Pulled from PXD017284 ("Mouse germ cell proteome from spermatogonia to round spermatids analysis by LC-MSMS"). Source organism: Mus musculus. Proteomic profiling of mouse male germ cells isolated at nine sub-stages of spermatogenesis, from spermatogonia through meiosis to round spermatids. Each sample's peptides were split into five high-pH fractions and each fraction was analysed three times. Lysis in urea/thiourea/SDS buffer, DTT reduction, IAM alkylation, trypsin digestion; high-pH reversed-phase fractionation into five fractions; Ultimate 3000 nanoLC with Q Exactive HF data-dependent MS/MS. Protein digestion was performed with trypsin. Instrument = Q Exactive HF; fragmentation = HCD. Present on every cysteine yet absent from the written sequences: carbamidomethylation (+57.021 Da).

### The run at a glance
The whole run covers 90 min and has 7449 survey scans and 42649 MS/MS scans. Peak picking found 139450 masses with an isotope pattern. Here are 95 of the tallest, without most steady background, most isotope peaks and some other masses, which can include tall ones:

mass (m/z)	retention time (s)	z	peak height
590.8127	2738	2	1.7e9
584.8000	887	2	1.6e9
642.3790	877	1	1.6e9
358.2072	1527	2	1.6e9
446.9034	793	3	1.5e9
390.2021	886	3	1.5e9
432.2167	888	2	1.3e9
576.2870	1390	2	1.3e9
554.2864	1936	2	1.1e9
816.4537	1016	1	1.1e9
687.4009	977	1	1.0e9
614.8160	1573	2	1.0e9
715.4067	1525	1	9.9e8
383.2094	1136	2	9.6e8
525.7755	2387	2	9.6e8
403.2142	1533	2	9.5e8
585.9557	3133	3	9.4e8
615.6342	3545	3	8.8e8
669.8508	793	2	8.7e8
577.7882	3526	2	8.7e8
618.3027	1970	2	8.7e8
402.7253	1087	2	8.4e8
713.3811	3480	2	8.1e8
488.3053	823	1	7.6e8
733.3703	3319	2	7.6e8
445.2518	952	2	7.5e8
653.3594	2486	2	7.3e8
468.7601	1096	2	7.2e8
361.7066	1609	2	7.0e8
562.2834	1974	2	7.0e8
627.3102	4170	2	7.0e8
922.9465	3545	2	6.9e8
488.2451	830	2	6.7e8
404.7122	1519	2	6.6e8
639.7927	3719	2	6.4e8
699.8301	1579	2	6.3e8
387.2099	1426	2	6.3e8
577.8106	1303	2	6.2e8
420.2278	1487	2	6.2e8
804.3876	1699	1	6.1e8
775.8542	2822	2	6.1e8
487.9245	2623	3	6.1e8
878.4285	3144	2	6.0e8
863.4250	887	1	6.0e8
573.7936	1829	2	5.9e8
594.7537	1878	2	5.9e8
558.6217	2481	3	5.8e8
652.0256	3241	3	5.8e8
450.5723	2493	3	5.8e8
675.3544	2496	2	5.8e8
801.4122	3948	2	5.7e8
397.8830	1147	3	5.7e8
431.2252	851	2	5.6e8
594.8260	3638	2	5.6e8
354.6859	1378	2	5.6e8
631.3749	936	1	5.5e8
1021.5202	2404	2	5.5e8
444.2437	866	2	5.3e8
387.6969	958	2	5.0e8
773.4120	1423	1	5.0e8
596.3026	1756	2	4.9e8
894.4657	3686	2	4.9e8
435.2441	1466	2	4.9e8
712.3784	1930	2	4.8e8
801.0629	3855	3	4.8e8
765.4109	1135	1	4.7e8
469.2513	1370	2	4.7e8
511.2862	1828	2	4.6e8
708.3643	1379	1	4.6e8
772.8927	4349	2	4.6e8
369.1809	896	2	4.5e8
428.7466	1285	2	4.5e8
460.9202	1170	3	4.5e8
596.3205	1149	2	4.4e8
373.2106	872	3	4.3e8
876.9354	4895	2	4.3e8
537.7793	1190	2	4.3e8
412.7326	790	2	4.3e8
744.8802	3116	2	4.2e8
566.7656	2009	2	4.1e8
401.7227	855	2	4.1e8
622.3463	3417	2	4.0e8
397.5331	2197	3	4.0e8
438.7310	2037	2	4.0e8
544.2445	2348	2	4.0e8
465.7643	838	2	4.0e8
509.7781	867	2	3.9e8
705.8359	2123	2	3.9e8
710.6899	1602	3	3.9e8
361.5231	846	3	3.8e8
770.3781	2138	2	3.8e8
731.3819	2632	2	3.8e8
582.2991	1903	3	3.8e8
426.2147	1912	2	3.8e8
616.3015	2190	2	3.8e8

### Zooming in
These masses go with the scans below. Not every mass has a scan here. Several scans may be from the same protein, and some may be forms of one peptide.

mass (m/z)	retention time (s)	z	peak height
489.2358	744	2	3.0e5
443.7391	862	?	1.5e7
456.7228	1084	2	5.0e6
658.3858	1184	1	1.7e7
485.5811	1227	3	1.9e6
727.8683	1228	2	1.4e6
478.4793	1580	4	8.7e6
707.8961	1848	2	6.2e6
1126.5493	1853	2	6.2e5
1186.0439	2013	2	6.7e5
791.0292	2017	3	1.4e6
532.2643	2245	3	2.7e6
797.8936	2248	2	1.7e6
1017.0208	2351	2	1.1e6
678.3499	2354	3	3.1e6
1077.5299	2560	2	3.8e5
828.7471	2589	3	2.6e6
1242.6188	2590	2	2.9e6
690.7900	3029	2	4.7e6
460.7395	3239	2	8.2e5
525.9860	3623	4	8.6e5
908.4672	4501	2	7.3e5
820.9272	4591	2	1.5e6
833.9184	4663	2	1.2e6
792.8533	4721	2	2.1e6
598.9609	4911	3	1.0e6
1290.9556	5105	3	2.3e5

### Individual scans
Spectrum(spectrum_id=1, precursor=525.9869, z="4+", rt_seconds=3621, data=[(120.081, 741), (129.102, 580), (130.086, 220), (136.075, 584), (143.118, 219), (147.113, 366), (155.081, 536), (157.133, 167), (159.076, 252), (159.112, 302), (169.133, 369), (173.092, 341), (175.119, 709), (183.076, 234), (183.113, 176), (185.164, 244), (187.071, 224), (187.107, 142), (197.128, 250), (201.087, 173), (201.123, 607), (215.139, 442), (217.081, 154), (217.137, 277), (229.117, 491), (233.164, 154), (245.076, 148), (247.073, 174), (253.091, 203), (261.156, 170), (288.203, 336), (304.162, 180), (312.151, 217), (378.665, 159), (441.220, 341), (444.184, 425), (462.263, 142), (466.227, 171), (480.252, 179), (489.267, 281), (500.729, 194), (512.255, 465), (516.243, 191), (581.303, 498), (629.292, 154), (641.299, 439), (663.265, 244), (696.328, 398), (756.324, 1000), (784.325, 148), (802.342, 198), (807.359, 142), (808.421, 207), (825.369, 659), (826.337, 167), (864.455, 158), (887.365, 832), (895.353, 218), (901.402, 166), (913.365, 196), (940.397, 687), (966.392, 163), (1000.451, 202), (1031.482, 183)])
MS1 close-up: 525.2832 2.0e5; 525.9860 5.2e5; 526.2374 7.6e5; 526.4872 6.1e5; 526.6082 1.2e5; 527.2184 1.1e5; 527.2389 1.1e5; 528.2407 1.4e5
Peptide: EADLDHYSAVIMDEAHER - 0.99
Labelled peaks: 136.075 -> imm Y; 173.092 -> a2+; 175.119 -> y1+; 183.076 -> b2-H2O+; 201.087 -> b2+; 304.162 -> y2+; 312.151 -> y5-H2O++; 378.665 -> y6++; 441.220 -> y3+; 444.184 -> y7++; 500.729 -> y8++; 512.255 -> y4+; 629.292 -> y11++; 641.299 -> y5+; 663.265 -> b6-H2O+; 756.324 -> y6+; 826.337 -> b7-H2O+; 887.365 -> y7+; 913.365 -> b8-H2O+; 1000.451 -> y8+

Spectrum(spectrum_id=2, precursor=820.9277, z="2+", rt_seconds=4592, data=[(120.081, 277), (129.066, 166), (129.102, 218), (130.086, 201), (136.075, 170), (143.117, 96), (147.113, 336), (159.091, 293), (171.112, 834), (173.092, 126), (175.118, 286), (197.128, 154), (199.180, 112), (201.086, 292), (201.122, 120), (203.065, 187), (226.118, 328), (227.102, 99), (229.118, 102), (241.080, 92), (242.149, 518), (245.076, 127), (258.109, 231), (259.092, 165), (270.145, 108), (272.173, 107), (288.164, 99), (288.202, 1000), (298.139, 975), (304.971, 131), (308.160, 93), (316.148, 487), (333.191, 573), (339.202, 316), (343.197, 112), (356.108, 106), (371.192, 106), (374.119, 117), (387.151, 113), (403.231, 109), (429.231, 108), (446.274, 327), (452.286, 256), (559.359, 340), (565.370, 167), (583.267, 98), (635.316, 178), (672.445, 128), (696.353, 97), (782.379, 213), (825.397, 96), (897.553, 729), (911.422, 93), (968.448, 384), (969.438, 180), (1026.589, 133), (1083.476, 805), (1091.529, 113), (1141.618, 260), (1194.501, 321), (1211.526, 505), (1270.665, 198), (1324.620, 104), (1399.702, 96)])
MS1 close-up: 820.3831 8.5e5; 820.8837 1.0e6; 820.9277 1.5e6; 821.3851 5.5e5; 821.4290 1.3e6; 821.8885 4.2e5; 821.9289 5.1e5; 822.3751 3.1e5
Peptide: LGAEEDEPQILLWK - 0.99
Labelled peaks: 129.102 -> y1-H2O+; 130.086 -> y1-NH3+; 143.117 -> a2+; 147.113 -> y1+; 159.091 -> imm W; 171.112 -> b2+; 242.149 -> b3+; 258.109 -> int. GAE; 333.191 -> y2+; 339.202 -> int. PQI; 343.197 -> a4+; 356.108 -> int. EED-H2O; 371.192 -> b4+; 374.119 -> int. EED; 387.151 -> int. GAEE; 446.274 -> y3+; 452.286 -> int. PQIL; 559.359 -> y4+; 565.370 -> int. PQILL; 672.445 -> y5+; 897.553 -> y7+; 1026.589 -> y8+; 1141.618 -> y9+; 1270.665 -> y10+; 1399.702 -> y11+
Probably mixed in: DSLLQDGEFTMDLR, 2+, precursor 820.38. Ions: 175.118 -> y1+; 203.065 -> b2+; 288.202 -> y2+; 316.148 -> b3+; 403.231 -> y3+; 429.231 -> b4+; 635.316 -> y5+; 782.379 -> y6+; 911.422 -> y7+; 968.448 -> y8+; 1083.476 -> y9+; 1211.526 -> y10+; 1324.620 -> y11+

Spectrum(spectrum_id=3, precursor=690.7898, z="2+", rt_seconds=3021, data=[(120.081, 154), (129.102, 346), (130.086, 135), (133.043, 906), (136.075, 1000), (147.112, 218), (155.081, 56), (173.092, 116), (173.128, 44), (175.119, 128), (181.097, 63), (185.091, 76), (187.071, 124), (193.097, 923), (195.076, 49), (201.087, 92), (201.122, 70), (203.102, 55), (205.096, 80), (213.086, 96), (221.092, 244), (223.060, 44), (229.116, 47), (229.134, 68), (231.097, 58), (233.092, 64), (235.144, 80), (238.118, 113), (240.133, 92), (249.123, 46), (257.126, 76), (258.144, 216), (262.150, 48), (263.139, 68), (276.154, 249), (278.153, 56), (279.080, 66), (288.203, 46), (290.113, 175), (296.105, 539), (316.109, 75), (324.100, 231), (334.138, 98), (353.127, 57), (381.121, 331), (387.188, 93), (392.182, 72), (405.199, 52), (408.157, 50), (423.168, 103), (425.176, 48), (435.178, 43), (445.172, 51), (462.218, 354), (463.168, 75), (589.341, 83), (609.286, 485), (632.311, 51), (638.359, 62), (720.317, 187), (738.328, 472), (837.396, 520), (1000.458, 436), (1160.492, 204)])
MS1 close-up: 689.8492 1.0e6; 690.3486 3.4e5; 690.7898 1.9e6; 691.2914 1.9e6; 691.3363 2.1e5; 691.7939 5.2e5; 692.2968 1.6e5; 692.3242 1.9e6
Peptide: GYCYVEFGEEK - 0.99
Labelled peaks: 120.081 -> imm F; 129.102 -> y1-H2O+; 130.086 -> y1-NH3+; 133.043 -> imm C(cam); 136.075 -> imm Y; 147.112 -> y1+; 187.071 -> int. GE; 193.097 -> a2+; 201.122 -> int. VE-CO; 205.096 -> int. FG; 221.092 -> b2+; 229.116 -> int. VE; 235.144 -> int. YV-CO; 258.144 -> y2-H2O+; 263.139 -> int. YV; 276.154 -> y2+; 296.105 -> int. YC-CO; 324.100 -> int. YC; 334.138 -> int. EFG; 353.127 -> a3+; 381.121 -> b3+; 387.188 -> y3-H2O+; 392.182 -> int. YVE; 405.199 -> y3+; 423.168 -> int. CYV; 462.218 -> y4+; 609.286 -> y5+; 720.317 -> y6-H2O+; 738.328 -> y6+; 837.396 -> y7+; 1000.458 -> y8+; 1160.492 -> y9+

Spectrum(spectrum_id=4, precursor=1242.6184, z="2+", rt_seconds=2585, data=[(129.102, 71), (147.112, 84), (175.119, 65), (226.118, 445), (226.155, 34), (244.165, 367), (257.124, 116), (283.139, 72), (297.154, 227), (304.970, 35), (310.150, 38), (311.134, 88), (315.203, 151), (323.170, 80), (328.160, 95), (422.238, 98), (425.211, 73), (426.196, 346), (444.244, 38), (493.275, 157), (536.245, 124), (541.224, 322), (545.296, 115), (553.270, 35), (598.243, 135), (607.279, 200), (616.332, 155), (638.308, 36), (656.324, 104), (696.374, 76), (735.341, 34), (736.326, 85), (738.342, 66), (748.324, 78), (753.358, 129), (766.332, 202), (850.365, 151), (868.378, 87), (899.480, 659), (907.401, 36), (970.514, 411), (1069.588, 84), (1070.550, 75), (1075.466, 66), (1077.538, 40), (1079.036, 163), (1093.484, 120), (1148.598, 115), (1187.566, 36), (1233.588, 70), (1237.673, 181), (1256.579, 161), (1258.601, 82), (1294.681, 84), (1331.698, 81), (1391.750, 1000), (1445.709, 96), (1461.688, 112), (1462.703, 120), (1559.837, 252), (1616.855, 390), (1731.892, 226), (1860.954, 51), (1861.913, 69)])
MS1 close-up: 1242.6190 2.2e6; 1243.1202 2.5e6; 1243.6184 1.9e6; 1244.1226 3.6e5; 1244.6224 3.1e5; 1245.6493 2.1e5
Peptide: QGAAPQAEN[Deamidated]GPAPGPAVAPSVATEAPK - 0.99
Labelled peaks: 129.102 -> y1-H2O+; 147.112 -> y1+; 226.118 -> int. PQ; 226.155 -> y2-H2O+; 244.165 -> y2+; 257.124 -> b3+; 297.154 -> int. APQ; 310.150 -> b4-H2O+; 311.134 -> b4-NH3+; 315.203 -> y3+; 323.170 -> int. GPAP; 328.160 -> b4+; 422.238 -> int. PGPAV; 425.211 -> b5+; 426.196 -> int. PQAE; 444.244 -> y4+; 493.275 -> int. PGPAVA; 536.245 -> b6-NH3+; 541.224 -> int. PQAEN[Deamidated]; 545.296 -> y5+; 553.270 -> b6+; 598.243 -> int. PQAEN[Deamidated]G; 607.279 -> b7-NH3+; 616.332 -> y6+; 696.374 -> y15++; 735.341 -> b8-H2O+; 736.326 -> b8-NH3+; 753.358 -> b8+; 850.365 -> b9-H2O+; 868.378 -> b9+; 899.480 -> y9+; 907.401 -> b10-H2O+; 970.514 -> y10+; 1069.588 -> y11+; 1075.466 -> b12-H2O+; 1079.036 -> y23++; 1093.484 -> b12+; 1237.673 -> y13+; 1294.681 -> y14+; 1391.750 -> y15+; 1559.837 -> y17+; 1616.855 -> y18+; 1731.892 -> y19+; 1860.954 -> y20+

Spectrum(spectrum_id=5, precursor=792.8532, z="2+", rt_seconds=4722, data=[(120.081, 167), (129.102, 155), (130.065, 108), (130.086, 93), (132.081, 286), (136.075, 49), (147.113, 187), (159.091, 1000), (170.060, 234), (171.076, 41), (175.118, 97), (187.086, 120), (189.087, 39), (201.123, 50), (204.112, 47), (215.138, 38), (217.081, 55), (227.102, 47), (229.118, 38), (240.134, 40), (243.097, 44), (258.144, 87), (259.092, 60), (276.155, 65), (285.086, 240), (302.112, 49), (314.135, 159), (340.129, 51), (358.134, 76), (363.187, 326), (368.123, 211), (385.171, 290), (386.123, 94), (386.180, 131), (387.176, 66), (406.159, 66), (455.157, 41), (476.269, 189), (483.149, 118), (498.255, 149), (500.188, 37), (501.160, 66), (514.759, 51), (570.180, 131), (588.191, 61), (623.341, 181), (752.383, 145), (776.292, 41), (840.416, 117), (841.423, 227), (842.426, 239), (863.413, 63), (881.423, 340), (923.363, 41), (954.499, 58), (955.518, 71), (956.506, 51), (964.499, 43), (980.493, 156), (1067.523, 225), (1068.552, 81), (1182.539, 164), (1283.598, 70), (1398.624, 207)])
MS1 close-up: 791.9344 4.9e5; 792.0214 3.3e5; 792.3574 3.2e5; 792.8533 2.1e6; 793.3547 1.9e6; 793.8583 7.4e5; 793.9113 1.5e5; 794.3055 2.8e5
Peptide: WN[Deamidated]TDSVEEFLSEK - 0.99
Labelled peaks: 120.081 -> imm F; 129.102 -> y1-H2O+; 130.086 -> y1-NH3+; 147.113 -> y1+; 159.091 -> imm W; 189.087 -> int. N[Deamidated]T-CO; 201.123 -> int. LS; 217.081 -> int. N[Deamidated]T; 229.118 -> int. VE; 258.144 -> y2-H2O+; 259.092 -> int. EE; 276.155 -> y2+; 285.086 -> b2-NH3+; 302.112 -> b2+; 363.187 -> y3+; 406.159 -> int. EEF; 476.269 -> y4+; 501.160 -> b4-NH3+; 588.191 -> b5-NH3+; 623.341 -> y5+; 752.383 -> y6+; 863.413 -> y7-H2O+; 881.423 -> y7+; 980.493 -> y8+; 1067.523 -> y9+; 1283.598 -> y11+; 1398.624 -> y12+

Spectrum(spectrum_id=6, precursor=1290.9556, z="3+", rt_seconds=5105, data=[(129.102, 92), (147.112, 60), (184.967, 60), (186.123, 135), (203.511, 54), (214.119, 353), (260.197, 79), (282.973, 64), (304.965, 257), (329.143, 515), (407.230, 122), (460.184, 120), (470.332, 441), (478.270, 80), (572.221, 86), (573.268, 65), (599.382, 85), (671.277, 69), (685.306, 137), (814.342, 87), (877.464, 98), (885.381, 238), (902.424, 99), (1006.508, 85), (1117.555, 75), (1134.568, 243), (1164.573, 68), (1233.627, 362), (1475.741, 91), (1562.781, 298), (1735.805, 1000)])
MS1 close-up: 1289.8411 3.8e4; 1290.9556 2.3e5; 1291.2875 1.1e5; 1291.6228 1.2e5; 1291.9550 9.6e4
Peptide: no reliable match

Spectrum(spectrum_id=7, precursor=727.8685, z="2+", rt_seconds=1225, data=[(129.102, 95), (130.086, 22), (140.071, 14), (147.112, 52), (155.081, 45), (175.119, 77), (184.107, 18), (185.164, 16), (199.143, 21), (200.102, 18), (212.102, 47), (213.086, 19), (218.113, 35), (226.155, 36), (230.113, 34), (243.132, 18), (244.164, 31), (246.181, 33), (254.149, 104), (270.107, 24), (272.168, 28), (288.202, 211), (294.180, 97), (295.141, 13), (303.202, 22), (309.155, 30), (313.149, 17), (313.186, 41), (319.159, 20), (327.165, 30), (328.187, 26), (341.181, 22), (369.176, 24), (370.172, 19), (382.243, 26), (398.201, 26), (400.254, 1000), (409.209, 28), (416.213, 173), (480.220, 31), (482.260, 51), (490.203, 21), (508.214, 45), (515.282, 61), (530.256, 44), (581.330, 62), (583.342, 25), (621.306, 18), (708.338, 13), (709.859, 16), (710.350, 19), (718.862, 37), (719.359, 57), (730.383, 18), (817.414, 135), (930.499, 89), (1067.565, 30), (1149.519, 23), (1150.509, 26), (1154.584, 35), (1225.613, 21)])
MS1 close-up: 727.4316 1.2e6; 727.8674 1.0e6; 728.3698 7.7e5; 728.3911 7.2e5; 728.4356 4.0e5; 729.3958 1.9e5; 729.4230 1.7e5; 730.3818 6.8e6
Peptide: QTASHLSQQADLR - 0.99
Labelled peaks: 175.119 -> y1+; 212.102 -> b2-H2O+; 213.086 -> b2-NH3+; 230.113 -> b2+; 288.202 -> y2+; 370.172 -> b4-H2O+; 409.209 -> y7++; 508.214 -> b5-NH3+; 718.862 -> p-H2O++; 719.359 -> p-NH3++; 730.383 -> y6+; 817.414 -> y7+; 930.499 -> y8+; 1067.565 -> y9+; 1149.519 -> b11-H2O+; 1150.509 -> b11-NH3+; 1154.584 -> y10+

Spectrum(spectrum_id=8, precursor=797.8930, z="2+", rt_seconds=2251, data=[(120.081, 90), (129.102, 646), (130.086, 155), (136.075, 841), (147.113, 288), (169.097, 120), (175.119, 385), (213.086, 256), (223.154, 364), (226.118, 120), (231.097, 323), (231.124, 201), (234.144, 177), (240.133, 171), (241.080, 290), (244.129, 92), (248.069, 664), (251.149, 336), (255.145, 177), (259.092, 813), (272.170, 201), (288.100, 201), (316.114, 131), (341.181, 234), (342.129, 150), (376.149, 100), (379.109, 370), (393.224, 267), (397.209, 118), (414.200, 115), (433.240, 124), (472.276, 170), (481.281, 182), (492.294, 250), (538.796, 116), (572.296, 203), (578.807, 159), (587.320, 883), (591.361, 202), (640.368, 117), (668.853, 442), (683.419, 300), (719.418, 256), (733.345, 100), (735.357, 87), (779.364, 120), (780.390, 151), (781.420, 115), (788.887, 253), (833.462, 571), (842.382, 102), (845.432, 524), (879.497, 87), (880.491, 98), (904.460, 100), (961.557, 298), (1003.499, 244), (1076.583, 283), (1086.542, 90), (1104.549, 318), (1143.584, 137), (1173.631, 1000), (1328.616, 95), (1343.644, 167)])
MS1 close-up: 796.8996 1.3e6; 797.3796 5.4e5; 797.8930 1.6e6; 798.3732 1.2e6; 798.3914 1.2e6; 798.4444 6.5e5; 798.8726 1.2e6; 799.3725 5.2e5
Peptide: EEYPDKNQVVFAR - 0.99
Labelled peaks: 120.081 -> imm F; 136.075 -> imm Y; 175.119 -> y1+; 213.086 -> int. PD; 231.097 -> a2+; 241.080 -> b2-H2O+; 244.129 -> int. DK; 259.092 -> b2+; 341.181 -> int. PDK; 376.149 -> int. YPD; 393.224 -> y3+; 481.281 -> y8++; 492.294 -> y4+; 538.796 -> y9++; 578.807 -> y10-NH3++; 587.320 -> y10++; 591.361 -> y5+; 668.853 -> y11++; 719.418 -> y6+; 788.887 -> p-H2O++; 833.462 -> y7+; 961.557 -> y8+; 1076.583 -> y9+; 1173.631 -> y10+

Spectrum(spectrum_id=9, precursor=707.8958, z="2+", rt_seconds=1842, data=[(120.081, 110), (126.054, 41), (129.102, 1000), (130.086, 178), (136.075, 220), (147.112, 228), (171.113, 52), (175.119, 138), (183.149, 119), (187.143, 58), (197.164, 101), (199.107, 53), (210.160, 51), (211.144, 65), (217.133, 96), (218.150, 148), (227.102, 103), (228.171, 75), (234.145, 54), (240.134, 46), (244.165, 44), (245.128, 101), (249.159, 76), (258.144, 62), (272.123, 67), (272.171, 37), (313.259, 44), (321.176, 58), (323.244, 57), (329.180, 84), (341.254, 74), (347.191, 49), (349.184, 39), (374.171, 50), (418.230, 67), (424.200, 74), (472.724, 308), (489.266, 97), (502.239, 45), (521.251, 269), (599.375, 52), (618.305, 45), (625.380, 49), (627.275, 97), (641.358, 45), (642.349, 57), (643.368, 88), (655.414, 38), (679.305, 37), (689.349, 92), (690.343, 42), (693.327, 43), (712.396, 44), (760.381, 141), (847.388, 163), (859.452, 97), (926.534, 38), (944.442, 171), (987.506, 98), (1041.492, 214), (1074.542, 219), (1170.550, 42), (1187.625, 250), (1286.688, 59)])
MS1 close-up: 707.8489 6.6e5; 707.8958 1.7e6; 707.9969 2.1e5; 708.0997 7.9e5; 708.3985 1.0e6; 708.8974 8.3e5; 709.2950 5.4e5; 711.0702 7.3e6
Peptide: KVLSGAVAAEAAEAK - 0.99
Labelled peaks: 129.102 -> y1-H2O+; 130.086 -> y1-NH3+; 147.112 -> y1+; 210.160 -> b2-H2O+; 211.144 -> b2-NH3+; 218.150 -> y2+; 228.171 -> b2+; 240.134 -> int. LSG-H2O; 258.144 -> int. LSG; 272.123 -> int. AAE; 313.259 -> a3+; 323.244 -> b3-H2O+; 329.180 -> y3-H2O+; 341.254 -> b3+; 347.191 -> y3+; 418.230 -> y4+; 489.266 -> y5+; 618.305 -> y6+; 655.414 -> b7+; 689.349 -> y7+; 760.381 -> y8+; 859.452 -> y9+; 926.534 -> b10+; 987.506 -> y11+; 1074.542 -> y12+; 1187.625 -> y13+; 1286.688 -> y14+

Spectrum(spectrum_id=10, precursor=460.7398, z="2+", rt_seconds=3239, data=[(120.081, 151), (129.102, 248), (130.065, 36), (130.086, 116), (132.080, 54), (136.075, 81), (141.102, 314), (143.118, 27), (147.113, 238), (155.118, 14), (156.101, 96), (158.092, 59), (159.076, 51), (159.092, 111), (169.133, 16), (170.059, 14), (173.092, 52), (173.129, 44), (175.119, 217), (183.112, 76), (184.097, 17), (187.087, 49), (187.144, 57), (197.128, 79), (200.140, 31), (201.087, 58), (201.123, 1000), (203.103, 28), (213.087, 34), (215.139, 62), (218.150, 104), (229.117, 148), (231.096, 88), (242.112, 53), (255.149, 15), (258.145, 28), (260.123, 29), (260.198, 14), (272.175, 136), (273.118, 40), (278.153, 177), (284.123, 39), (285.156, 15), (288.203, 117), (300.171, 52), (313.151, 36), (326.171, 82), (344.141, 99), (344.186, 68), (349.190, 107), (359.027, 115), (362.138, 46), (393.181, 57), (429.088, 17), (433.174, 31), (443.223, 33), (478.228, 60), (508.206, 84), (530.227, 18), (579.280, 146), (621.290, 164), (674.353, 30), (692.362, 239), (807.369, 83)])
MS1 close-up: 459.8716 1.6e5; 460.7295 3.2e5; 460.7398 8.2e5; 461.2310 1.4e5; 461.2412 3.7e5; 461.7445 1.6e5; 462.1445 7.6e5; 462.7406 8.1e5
Peptide: DILTEMAK - 0.99
Labelled peaks: 129.102 -> y1-H2O+; 130.086 -> y1-NH3+; 147.113 -> y1+; 200.140 -> y2-H2O+; 201.123 -> a2+; 218.150 -> y2+; 229.117 -> b2+; 349.190 -> y3+; 362.138 -> int. TEM; 433.174 -> int. TEMA; 478.228 -> y4+; 579.280 -> y5+; 674.353 -> y6-H2O+; 692.362 -> y6+

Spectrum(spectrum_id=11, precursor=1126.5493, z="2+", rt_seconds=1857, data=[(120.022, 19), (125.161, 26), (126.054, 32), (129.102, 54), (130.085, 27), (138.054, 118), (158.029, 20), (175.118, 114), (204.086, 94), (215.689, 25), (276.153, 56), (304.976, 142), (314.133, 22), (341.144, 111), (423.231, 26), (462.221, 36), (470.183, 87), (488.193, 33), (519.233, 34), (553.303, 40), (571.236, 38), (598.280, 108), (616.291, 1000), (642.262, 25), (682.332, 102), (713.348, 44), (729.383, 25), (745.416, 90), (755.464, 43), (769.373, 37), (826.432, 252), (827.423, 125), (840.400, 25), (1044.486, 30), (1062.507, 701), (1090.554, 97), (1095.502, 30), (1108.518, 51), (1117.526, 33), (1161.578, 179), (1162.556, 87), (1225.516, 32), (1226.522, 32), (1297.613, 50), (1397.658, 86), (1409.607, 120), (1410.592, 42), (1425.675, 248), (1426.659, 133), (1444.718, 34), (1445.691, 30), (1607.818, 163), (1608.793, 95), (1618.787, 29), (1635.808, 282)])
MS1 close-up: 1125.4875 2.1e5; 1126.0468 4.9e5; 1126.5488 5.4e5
Peptide: GREPLSEASNQQQPLPGGEEK selected as M+1 - 0.90
Labelled peaks: 129.102 -> y1-H2O+; 130.085 -> y1-NH3+; 276.153 -> y2+; 341.144 -> int. PGGE; 462.221 -> y4+; 519.233 -> y5+; 553.303 -> b5+; 598.280 -> y6-H2O+; 616.291 -> y6+; 713.348 -> b13++; 729.383 -> y7+; 769.373 -> b7+; 826.432 -> y8+; 1044.486 -> b20-NH3++; 1117.526 -> p-NH3++; 1297.613 -> b12+; 1425.675 -> b13+; 1607.818 -> a15+; 1618.787 -> b15-NH3+; 1635.808 -> b15+

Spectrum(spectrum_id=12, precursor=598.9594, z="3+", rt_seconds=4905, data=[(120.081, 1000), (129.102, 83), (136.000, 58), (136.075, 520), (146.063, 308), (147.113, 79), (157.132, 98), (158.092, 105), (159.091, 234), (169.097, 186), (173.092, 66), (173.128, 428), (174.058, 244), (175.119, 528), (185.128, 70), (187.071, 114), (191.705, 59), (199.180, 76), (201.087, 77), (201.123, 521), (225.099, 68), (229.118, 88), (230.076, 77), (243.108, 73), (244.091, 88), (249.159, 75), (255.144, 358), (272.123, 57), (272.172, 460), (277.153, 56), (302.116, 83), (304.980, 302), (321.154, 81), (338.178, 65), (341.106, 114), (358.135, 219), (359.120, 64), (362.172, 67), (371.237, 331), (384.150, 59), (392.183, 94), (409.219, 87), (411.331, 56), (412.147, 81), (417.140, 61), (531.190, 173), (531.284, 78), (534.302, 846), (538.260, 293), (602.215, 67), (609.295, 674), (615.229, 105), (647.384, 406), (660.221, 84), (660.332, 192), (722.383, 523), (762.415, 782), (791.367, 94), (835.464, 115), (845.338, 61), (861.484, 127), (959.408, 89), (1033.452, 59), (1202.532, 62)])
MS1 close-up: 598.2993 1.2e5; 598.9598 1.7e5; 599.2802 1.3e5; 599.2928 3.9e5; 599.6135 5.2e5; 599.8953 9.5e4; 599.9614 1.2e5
Peptide: WDDQDVSLLLAEAYR selected as M+1 - 0.99
Labelled peaks: 136.075 -> imm Y; 158.092 -> y1-NH3+; 159.091 -> imm W; 175.119 -> y1+; 272.123 -> int. AEA; 302.116 -> b2+; 321.154 -> y2-NH3+; 338.178 -> y2+; 359.120 -> int. DDQ; 409.219 -> y3+; 417.140 -> b3+; 538.260 -> y4+; 609.295 -> y5+; 660.221 -> b5+; 722.383 -> y6+; 835.464 -> y7+; 959.408 -> b8+

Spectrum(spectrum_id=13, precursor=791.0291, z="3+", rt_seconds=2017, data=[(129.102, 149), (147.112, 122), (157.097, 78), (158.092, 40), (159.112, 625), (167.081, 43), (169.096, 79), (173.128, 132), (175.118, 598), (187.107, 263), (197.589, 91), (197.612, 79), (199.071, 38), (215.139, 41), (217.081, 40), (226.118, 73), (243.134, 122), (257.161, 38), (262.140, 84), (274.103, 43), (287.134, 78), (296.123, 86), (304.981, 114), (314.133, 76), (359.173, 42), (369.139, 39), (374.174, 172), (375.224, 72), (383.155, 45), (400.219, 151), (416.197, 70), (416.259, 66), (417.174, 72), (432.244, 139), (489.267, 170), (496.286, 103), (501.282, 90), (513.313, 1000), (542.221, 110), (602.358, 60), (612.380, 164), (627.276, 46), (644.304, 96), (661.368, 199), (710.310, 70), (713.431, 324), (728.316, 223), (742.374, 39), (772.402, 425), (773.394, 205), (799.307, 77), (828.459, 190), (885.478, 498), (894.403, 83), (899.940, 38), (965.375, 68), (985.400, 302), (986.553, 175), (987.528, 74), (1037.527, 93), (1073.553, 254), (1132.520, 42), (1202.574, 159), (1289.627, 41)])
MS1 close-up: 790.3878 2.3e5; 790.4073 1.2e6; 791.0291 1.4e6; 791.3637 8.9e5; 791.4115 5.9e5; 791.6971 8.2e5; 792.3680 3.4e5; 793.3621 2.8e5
Peptide: SVSESHTPCPSESTGDTVPLQR - 0.99
Labelled peaks: 158.092 -> y1-NH3+; 159.112 -> a2+; 169.096 -> b2-H2O+; 175.118 -> y1+; 187.107 -> b2+; 199.071 -> int. SE-H2O; 217.081 -> int. SE; 257.161 -> y4++; 274.103 -> int. TGD; 296.123 -> int. PSE-H2O; 314.133 -> int. PSE; 416.259 -> y3+; 496.286 -> y4-NH3+; 513.313 -> y4+; 612.380 -> y5+; 627.276 -> b6+; 710.310 -> b7-H2O+; 713.431 -> y6+; 728.316 -> b7+; 828.459 -> y7+; 885.478 -> y8+; 985.400 -> b9+; 1073.553 -> y10+; 1289.627 -> y12+

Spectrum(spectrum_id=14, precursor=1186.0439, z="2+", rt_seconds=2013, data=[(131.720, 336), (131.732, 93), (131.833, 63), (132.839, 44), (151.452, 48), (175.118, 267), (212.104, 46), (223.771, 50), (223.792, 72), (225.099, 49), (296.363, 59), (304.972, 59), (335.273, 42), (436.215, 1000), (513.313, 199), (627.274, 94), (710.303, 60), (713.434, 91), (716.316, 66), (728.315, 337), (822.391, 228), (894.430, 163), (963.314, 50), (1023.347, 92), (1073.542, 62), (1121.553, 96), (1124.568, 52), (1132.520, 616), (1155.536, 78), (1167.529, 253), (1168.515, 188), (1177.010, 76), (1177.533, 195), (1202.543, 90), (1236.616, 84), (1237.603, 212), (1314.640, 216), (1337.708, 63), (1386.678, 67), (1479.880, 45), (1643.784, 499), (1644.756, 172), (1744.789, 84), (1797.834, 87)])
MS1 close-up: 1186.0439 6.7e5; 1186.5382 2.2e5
The same neutral mass as scan 13, at another charge and at about the same time. Shared peaks include scan 13's b6+, b7+, y1+, y4+, y6+ and y10+.
Peptide: SVSESHTPCPSESTGDTVPLQR - 0.90
Labelled peaks: 175.118 -> y1+; 513.313 -> y4+; 627.274 -> b6+; 710.303 -> b7-H2O+; 713.434 -> y6+; 728.315 -> b7+; 822.391 -> y15++; 1073.542 -> y10+; 1177.533 -> p-NH3++; 1386.678 -> y13+; 1643.784 -> y15+; 1744.789 -> y16+

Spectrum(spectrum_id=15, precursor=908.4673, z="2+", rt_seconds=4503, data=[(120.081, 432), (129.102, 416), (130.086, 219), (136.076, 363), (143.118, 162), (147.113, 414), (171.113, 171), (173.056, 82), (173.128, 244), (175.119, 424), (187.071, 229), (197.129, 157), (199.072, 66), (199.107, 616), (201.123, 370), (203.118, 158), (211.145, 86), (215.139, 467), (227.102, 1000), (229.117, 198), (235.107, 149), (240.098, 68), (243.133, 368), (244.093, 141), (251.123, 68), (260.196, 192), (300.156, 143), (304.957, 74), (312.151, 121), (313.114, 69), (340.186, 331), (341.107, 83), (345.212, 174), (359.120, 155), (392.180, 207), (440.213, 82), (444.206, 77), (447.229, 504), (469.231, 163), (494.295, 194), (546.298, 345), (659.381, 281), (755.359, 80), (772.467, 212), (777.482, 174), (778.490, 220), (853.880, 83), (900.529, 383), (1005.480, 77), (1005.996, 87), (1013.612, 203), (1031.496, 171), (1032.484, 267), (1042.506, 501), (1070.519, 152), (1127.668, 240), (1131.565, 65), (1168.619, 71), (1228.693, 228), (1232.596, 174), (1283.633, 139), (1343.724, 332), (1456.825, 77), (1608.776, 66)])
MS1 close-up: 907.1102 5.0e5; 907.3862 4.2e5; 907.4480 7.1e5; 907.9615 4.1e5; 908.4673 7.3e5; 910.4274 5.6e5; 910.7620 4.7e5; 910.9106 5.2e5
Peptide: GDGELDTNLQLLVSGQR selected as M+1 - 0.99
Labelled peaks: 173.056 -> b2+; 175.119 -> y1+; 300.156 -> int. GEL; 341.107 -> b4-H2O+; 359.120 -> b4+; 444.206 -> int. LDTN; 447.229 -> y4+; 546.298 -> y5+; 659.381 -> y6+; 772.467 -> y7+; 900.529 -> y8+; 1013.612 -> y9+; 1127.668 -> y10+; 1228.693 -> y11+; 1343.724 -> y12+; 1456.825 -> y13+

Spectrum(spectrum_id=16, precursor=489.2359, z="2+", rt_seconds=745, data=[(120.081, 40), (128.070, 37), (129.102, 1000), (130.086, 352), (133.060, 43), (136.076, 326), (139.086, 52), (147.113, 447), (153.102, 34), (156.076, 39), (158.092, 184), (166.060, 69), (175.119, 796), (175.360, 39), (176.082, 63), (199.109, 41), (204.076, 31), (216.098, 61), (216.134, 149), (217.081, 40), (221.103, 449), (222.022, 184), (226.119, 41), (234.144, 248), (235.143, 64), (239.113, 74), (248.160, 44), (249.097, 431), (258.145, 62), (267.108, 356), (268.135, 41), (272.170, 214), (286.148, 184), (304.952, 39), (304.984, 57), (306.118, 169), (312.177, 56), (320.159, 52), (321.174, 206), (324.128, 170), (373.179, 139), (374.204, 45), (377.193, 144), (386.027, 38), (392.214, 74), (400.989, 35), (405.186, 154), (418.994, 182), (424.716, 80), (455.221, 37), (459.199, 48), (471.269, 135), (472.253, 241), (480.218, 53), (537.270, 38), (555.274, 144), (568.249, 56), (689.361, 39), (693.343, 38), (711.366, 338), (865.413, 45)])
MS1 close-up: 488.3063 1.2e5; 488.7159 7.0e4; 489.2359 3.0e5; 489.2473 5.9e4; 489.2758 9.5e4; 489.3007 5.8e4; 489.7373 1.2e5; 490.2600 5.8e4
Peptide: EHGVYASSK - 0.99
Labelled peaks: 129.102 -> y1-H2O+; 130.086 -> y1-NH3+; 136.076 -> imm Y; 147.113 -> y1+; 216.134 -> y2-H2O+; 234.144 -> y2+; 239.113 -> a2+; 249.097 -> b2-H2O+; 267.108 -> b2+; 306.118 -> b3-H2O+; 320.159 -> int. GVY; 321.174 -> y3+; 324.128 -> b3+; 374.204 -> y4-H2O+; 392.214 -> y4+; 405.186 -> b4-H2O+; 424.716 -> y8++; 537.270 -> y5-H2O+; 555.274 -> y5+; 568.249 -> b5-H2O+; 711.366 -> y7+

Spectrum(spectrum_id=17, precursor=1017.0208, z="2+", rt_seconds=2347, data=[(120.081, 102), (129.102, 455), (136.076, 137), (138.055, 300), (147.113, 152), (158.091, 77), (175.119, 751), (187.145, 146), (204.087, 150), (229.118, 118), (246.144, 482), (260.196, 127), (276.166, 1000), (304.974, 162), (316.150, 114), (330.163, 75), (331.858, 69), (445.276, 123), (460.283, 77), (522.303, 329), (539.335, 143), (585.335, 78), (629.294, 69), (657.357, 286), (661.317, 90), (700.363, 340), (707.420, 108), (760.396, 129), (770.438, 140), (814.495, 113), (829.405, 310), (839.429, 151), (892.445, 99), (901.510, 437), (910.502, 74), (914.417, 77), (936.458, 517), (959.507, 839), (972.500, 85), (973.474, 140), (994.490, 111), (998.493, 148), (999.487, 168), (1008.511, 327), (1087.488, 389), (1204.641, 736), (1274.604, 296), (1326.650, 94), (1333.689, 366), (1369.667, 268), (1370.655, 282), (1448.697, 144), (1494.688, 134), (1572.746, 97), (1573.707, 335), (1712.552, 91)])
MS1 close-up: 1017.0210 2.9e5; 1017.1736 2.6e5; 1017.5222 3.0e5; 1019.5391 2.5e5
Peptide: DVTLRDEPGSQQPAPGPIR - 0.90
Labelled peaks: 158.091 -> y1-NH3+; 175.119 -> y1+; 316.150 -> b3+; 522.303 -> y5-NH3+; 539.335 -> y5+; 585.335 -> b5+; 700.363 -> b6+; 707.420 -> y7+; 829.405 -> b7+; 959.507 -> y18++; 1008.511 -> p-NH3++; 1204.641 -> y12+; 1333.689 -> y13+; 1448.697 -> y14+

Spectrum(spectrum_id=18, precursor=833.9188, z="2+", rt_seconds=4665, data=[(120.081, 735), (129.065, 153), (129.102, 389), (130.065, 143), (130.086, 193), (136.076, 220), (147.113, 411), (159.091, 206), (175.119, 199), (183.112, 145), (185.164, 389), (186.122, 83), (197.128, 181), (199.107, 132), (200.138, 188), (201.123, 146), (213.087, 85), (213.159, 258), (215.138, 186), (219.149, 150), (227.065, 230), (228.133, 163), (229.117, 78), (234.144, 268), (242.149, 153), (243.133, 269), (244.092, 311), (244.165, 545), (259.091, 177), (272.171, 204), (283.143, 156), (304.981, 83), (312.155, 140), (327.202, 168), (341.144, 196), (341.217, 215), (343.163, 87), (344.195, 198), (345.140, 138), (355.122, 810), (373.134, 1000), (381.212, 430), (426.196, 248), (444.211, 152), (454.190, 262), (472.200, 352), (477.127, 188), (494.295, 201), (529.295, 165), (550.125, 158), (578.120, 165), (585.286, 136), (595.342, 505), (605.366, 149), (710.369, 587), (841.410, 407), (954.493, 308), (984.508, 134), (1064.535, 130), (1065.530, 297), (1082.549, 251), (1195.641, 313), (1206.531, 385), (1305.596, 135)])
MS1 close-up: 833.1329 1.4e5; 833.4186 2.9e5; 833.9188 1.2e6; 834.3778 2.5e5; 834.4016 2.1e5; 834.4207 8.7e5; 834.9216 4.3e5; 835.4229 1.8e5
Peptide: EDQVIQLMN[Deamidated]TIFSK - 0.99
Labelled peaks: 120.081 -> imm F; 129.102 -> y1-H2O+; 130.086 -> y1-NH3+; 147.113 -> y1+; 185.164 -> int. VI-CO; 197.128 -> int. TI-H2O; 200.138 -> int. QV-CO; 213.159 -> int. VI; 215.138 -> int. TI; 227.065 -> b2-H2O+; 228.133 -> int. QV; 234.144 -> y2+; 242.149 -> int. IQ; 244.092 -> int. DQ; 341.217 -> int. QVI; 343.163 -> int. DQV; 345.140 -> a3+; 355.122 -> b3-H2O+; 373.134 -> b3+; 381.212 -> y3+; 454.190 -> b4-H2O+; 472.200 -> b4+; 494.295 -> y4+; 585.286 -> b5+; 595.342 -> y5+; 710.369 -> y6+; 841.410 -> y7+; 954.493 -> y8+; 1064.535 -> y9-H2O+; 1065.530 -> y9-NH3+; 1082.549 -> y9+; 1195.641 -> y10+

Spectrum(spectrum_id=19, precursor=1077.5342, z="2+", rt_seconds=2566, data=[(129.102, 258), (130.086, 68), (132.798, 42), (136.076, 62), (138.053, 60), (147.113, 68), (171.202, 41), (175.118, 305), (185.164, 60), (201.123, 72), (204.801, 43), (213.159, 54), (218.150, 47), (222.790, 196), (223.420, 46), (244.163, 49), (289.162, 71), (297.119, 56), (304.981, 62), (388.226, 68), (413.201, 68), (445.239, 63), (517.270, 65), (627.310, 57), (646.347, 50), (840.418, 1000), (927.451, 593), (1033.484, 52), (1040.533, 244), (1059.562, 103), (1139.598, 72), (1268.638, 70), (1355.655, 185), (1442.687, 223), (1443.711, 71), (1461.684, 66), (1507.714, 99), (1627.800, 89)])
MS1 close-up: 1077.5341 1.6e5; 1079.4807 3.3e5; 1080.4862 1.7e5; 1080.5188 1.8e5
Peptide: IVEGQGQSSEVISPPEEVNR - 0.99
Labelled peaks: 175.118 -> y1+; 185.164 -> a2+; 201.123 -> int. IS; 213.159 -> b2+; 289.162 -> y2+; 388.226 -> y3+; 517.270 -> y4+; 840.418 -> y7+; 927.451 -> y8+; 1040.533 -> y9+; 1139.598 -> y10+; 1268.638 -> y11+; 1355.655 -> y12+; 1442.687 -> y13+; 1627.800 -> y15+

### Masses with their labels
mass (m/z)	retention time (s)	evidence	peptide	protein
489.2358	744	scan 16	EHGVYASSK	Dhx38
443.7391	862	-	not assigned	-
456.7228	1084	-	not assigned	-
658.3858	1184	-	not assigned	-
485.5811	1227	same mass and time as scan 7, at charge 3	QTASHLSQQADLR	Rpn2
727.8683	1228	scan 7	QTASHLSQQADLR	Rpn2
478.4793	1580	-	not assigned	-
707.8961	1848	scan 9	KVLSGAVAAEAAEAK	Sart3
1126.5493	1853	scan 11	GREPLSEASNQQQPLPGGEEK selected as M+1	Anln
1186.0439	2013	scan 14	SVSESHTPCPSESTGDTVPLQR	Tbc1d22a
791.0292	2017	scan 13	SVSESHTPCPSESTGDTVPLQR	Tbc1d22a
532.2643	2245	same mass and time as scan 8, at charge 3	EEYPDKNQVVFAR	Erp44
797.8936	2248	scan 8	EEYPDKNQVVFAR	Erp44
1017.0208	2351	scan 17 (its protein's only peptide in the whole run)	DVTLRDEPGSQQPAPGPIR	Mthfsd (rests on one peptide)
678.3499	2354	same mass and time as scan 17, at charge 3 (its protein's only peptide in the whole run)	DVTLRDEPGSQQPAPGPIR	Mthfsd (rests on one peptide)
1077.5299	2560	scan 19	IVEGQGQSSEVISPPEEVNR	Kif1b
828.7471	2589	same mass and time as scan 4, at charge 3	QGAAPQAEN[Deamidated]GPAPGPAVAPSVATEAPK	Sart3
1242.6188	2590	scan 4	QGAAPQAEN[Deamidated]GPAPGPAVAPSVATEAPK	Sart3
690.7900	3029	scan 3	GYCYVEFGEEK	Sart3
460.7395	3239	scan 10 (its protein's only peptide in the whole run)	DILTEMAK	Tektl1 (rests on one peptide)
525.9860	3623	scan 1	EADLDHYSAVIMDEAHER	Dhx38
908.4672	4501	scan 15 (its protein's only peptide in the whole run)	GDGELDTNLQLLVSGQR selected as M+1	Chfr (rests on one peptide)
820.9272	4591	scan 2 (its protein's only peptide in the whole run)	LGAEEDEPQILLWK	Chfr (rests on one peptide)
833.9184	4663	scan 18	EDQVIQLMN[Deamidated]TIFSK	Rpn2
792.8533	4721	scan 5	WN[Deamidated]TDSVEEFLSEK	Selenof
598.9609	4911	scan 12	WDDQDVSLLLAEAYR selected as M+1	Tbc1d22a
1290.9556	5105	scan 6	not assigned	-

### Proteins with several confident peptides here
- Scans 1 and 16: 2 peptides of Pre-mRNA-splicing factor ATP-dependent RNA helicase PRP16 (Dhx38, Q80X98). These scans cover residues 141-149 and 641-658 of its 1228 residues.
- Scans 2 and 15: 2 peptides of E3 ubiquitin-protein ligase CHFR (Chfr, Q810L3). These scans cover residues 22-35 and 261-277 of its 664 residues.
- Scans 3, 4 and 9: 3 peptides of Spliceosome associated factor 3, U4/U6 recycling protein (Sart3, Q9JLI8). These scans cover residues 37-51, 747-757 and 923-949 of its 962 residues.
- Scans 7 and 18: 2 peptides of Dolichyl-diphosphooligosaccharide--protein glycosyltransferase subunit 2 (Rpn2, Q9DBG6). These scans cover residues 166-178 and 230-243 of its 631 residues.
- Scans 12, 13 and 14: 2 peptides of TBC1 domain family member 22A (Tbc1d22a, Q8R5A6). These scans cover residues 142-163 and 488-502 of its 516 residues.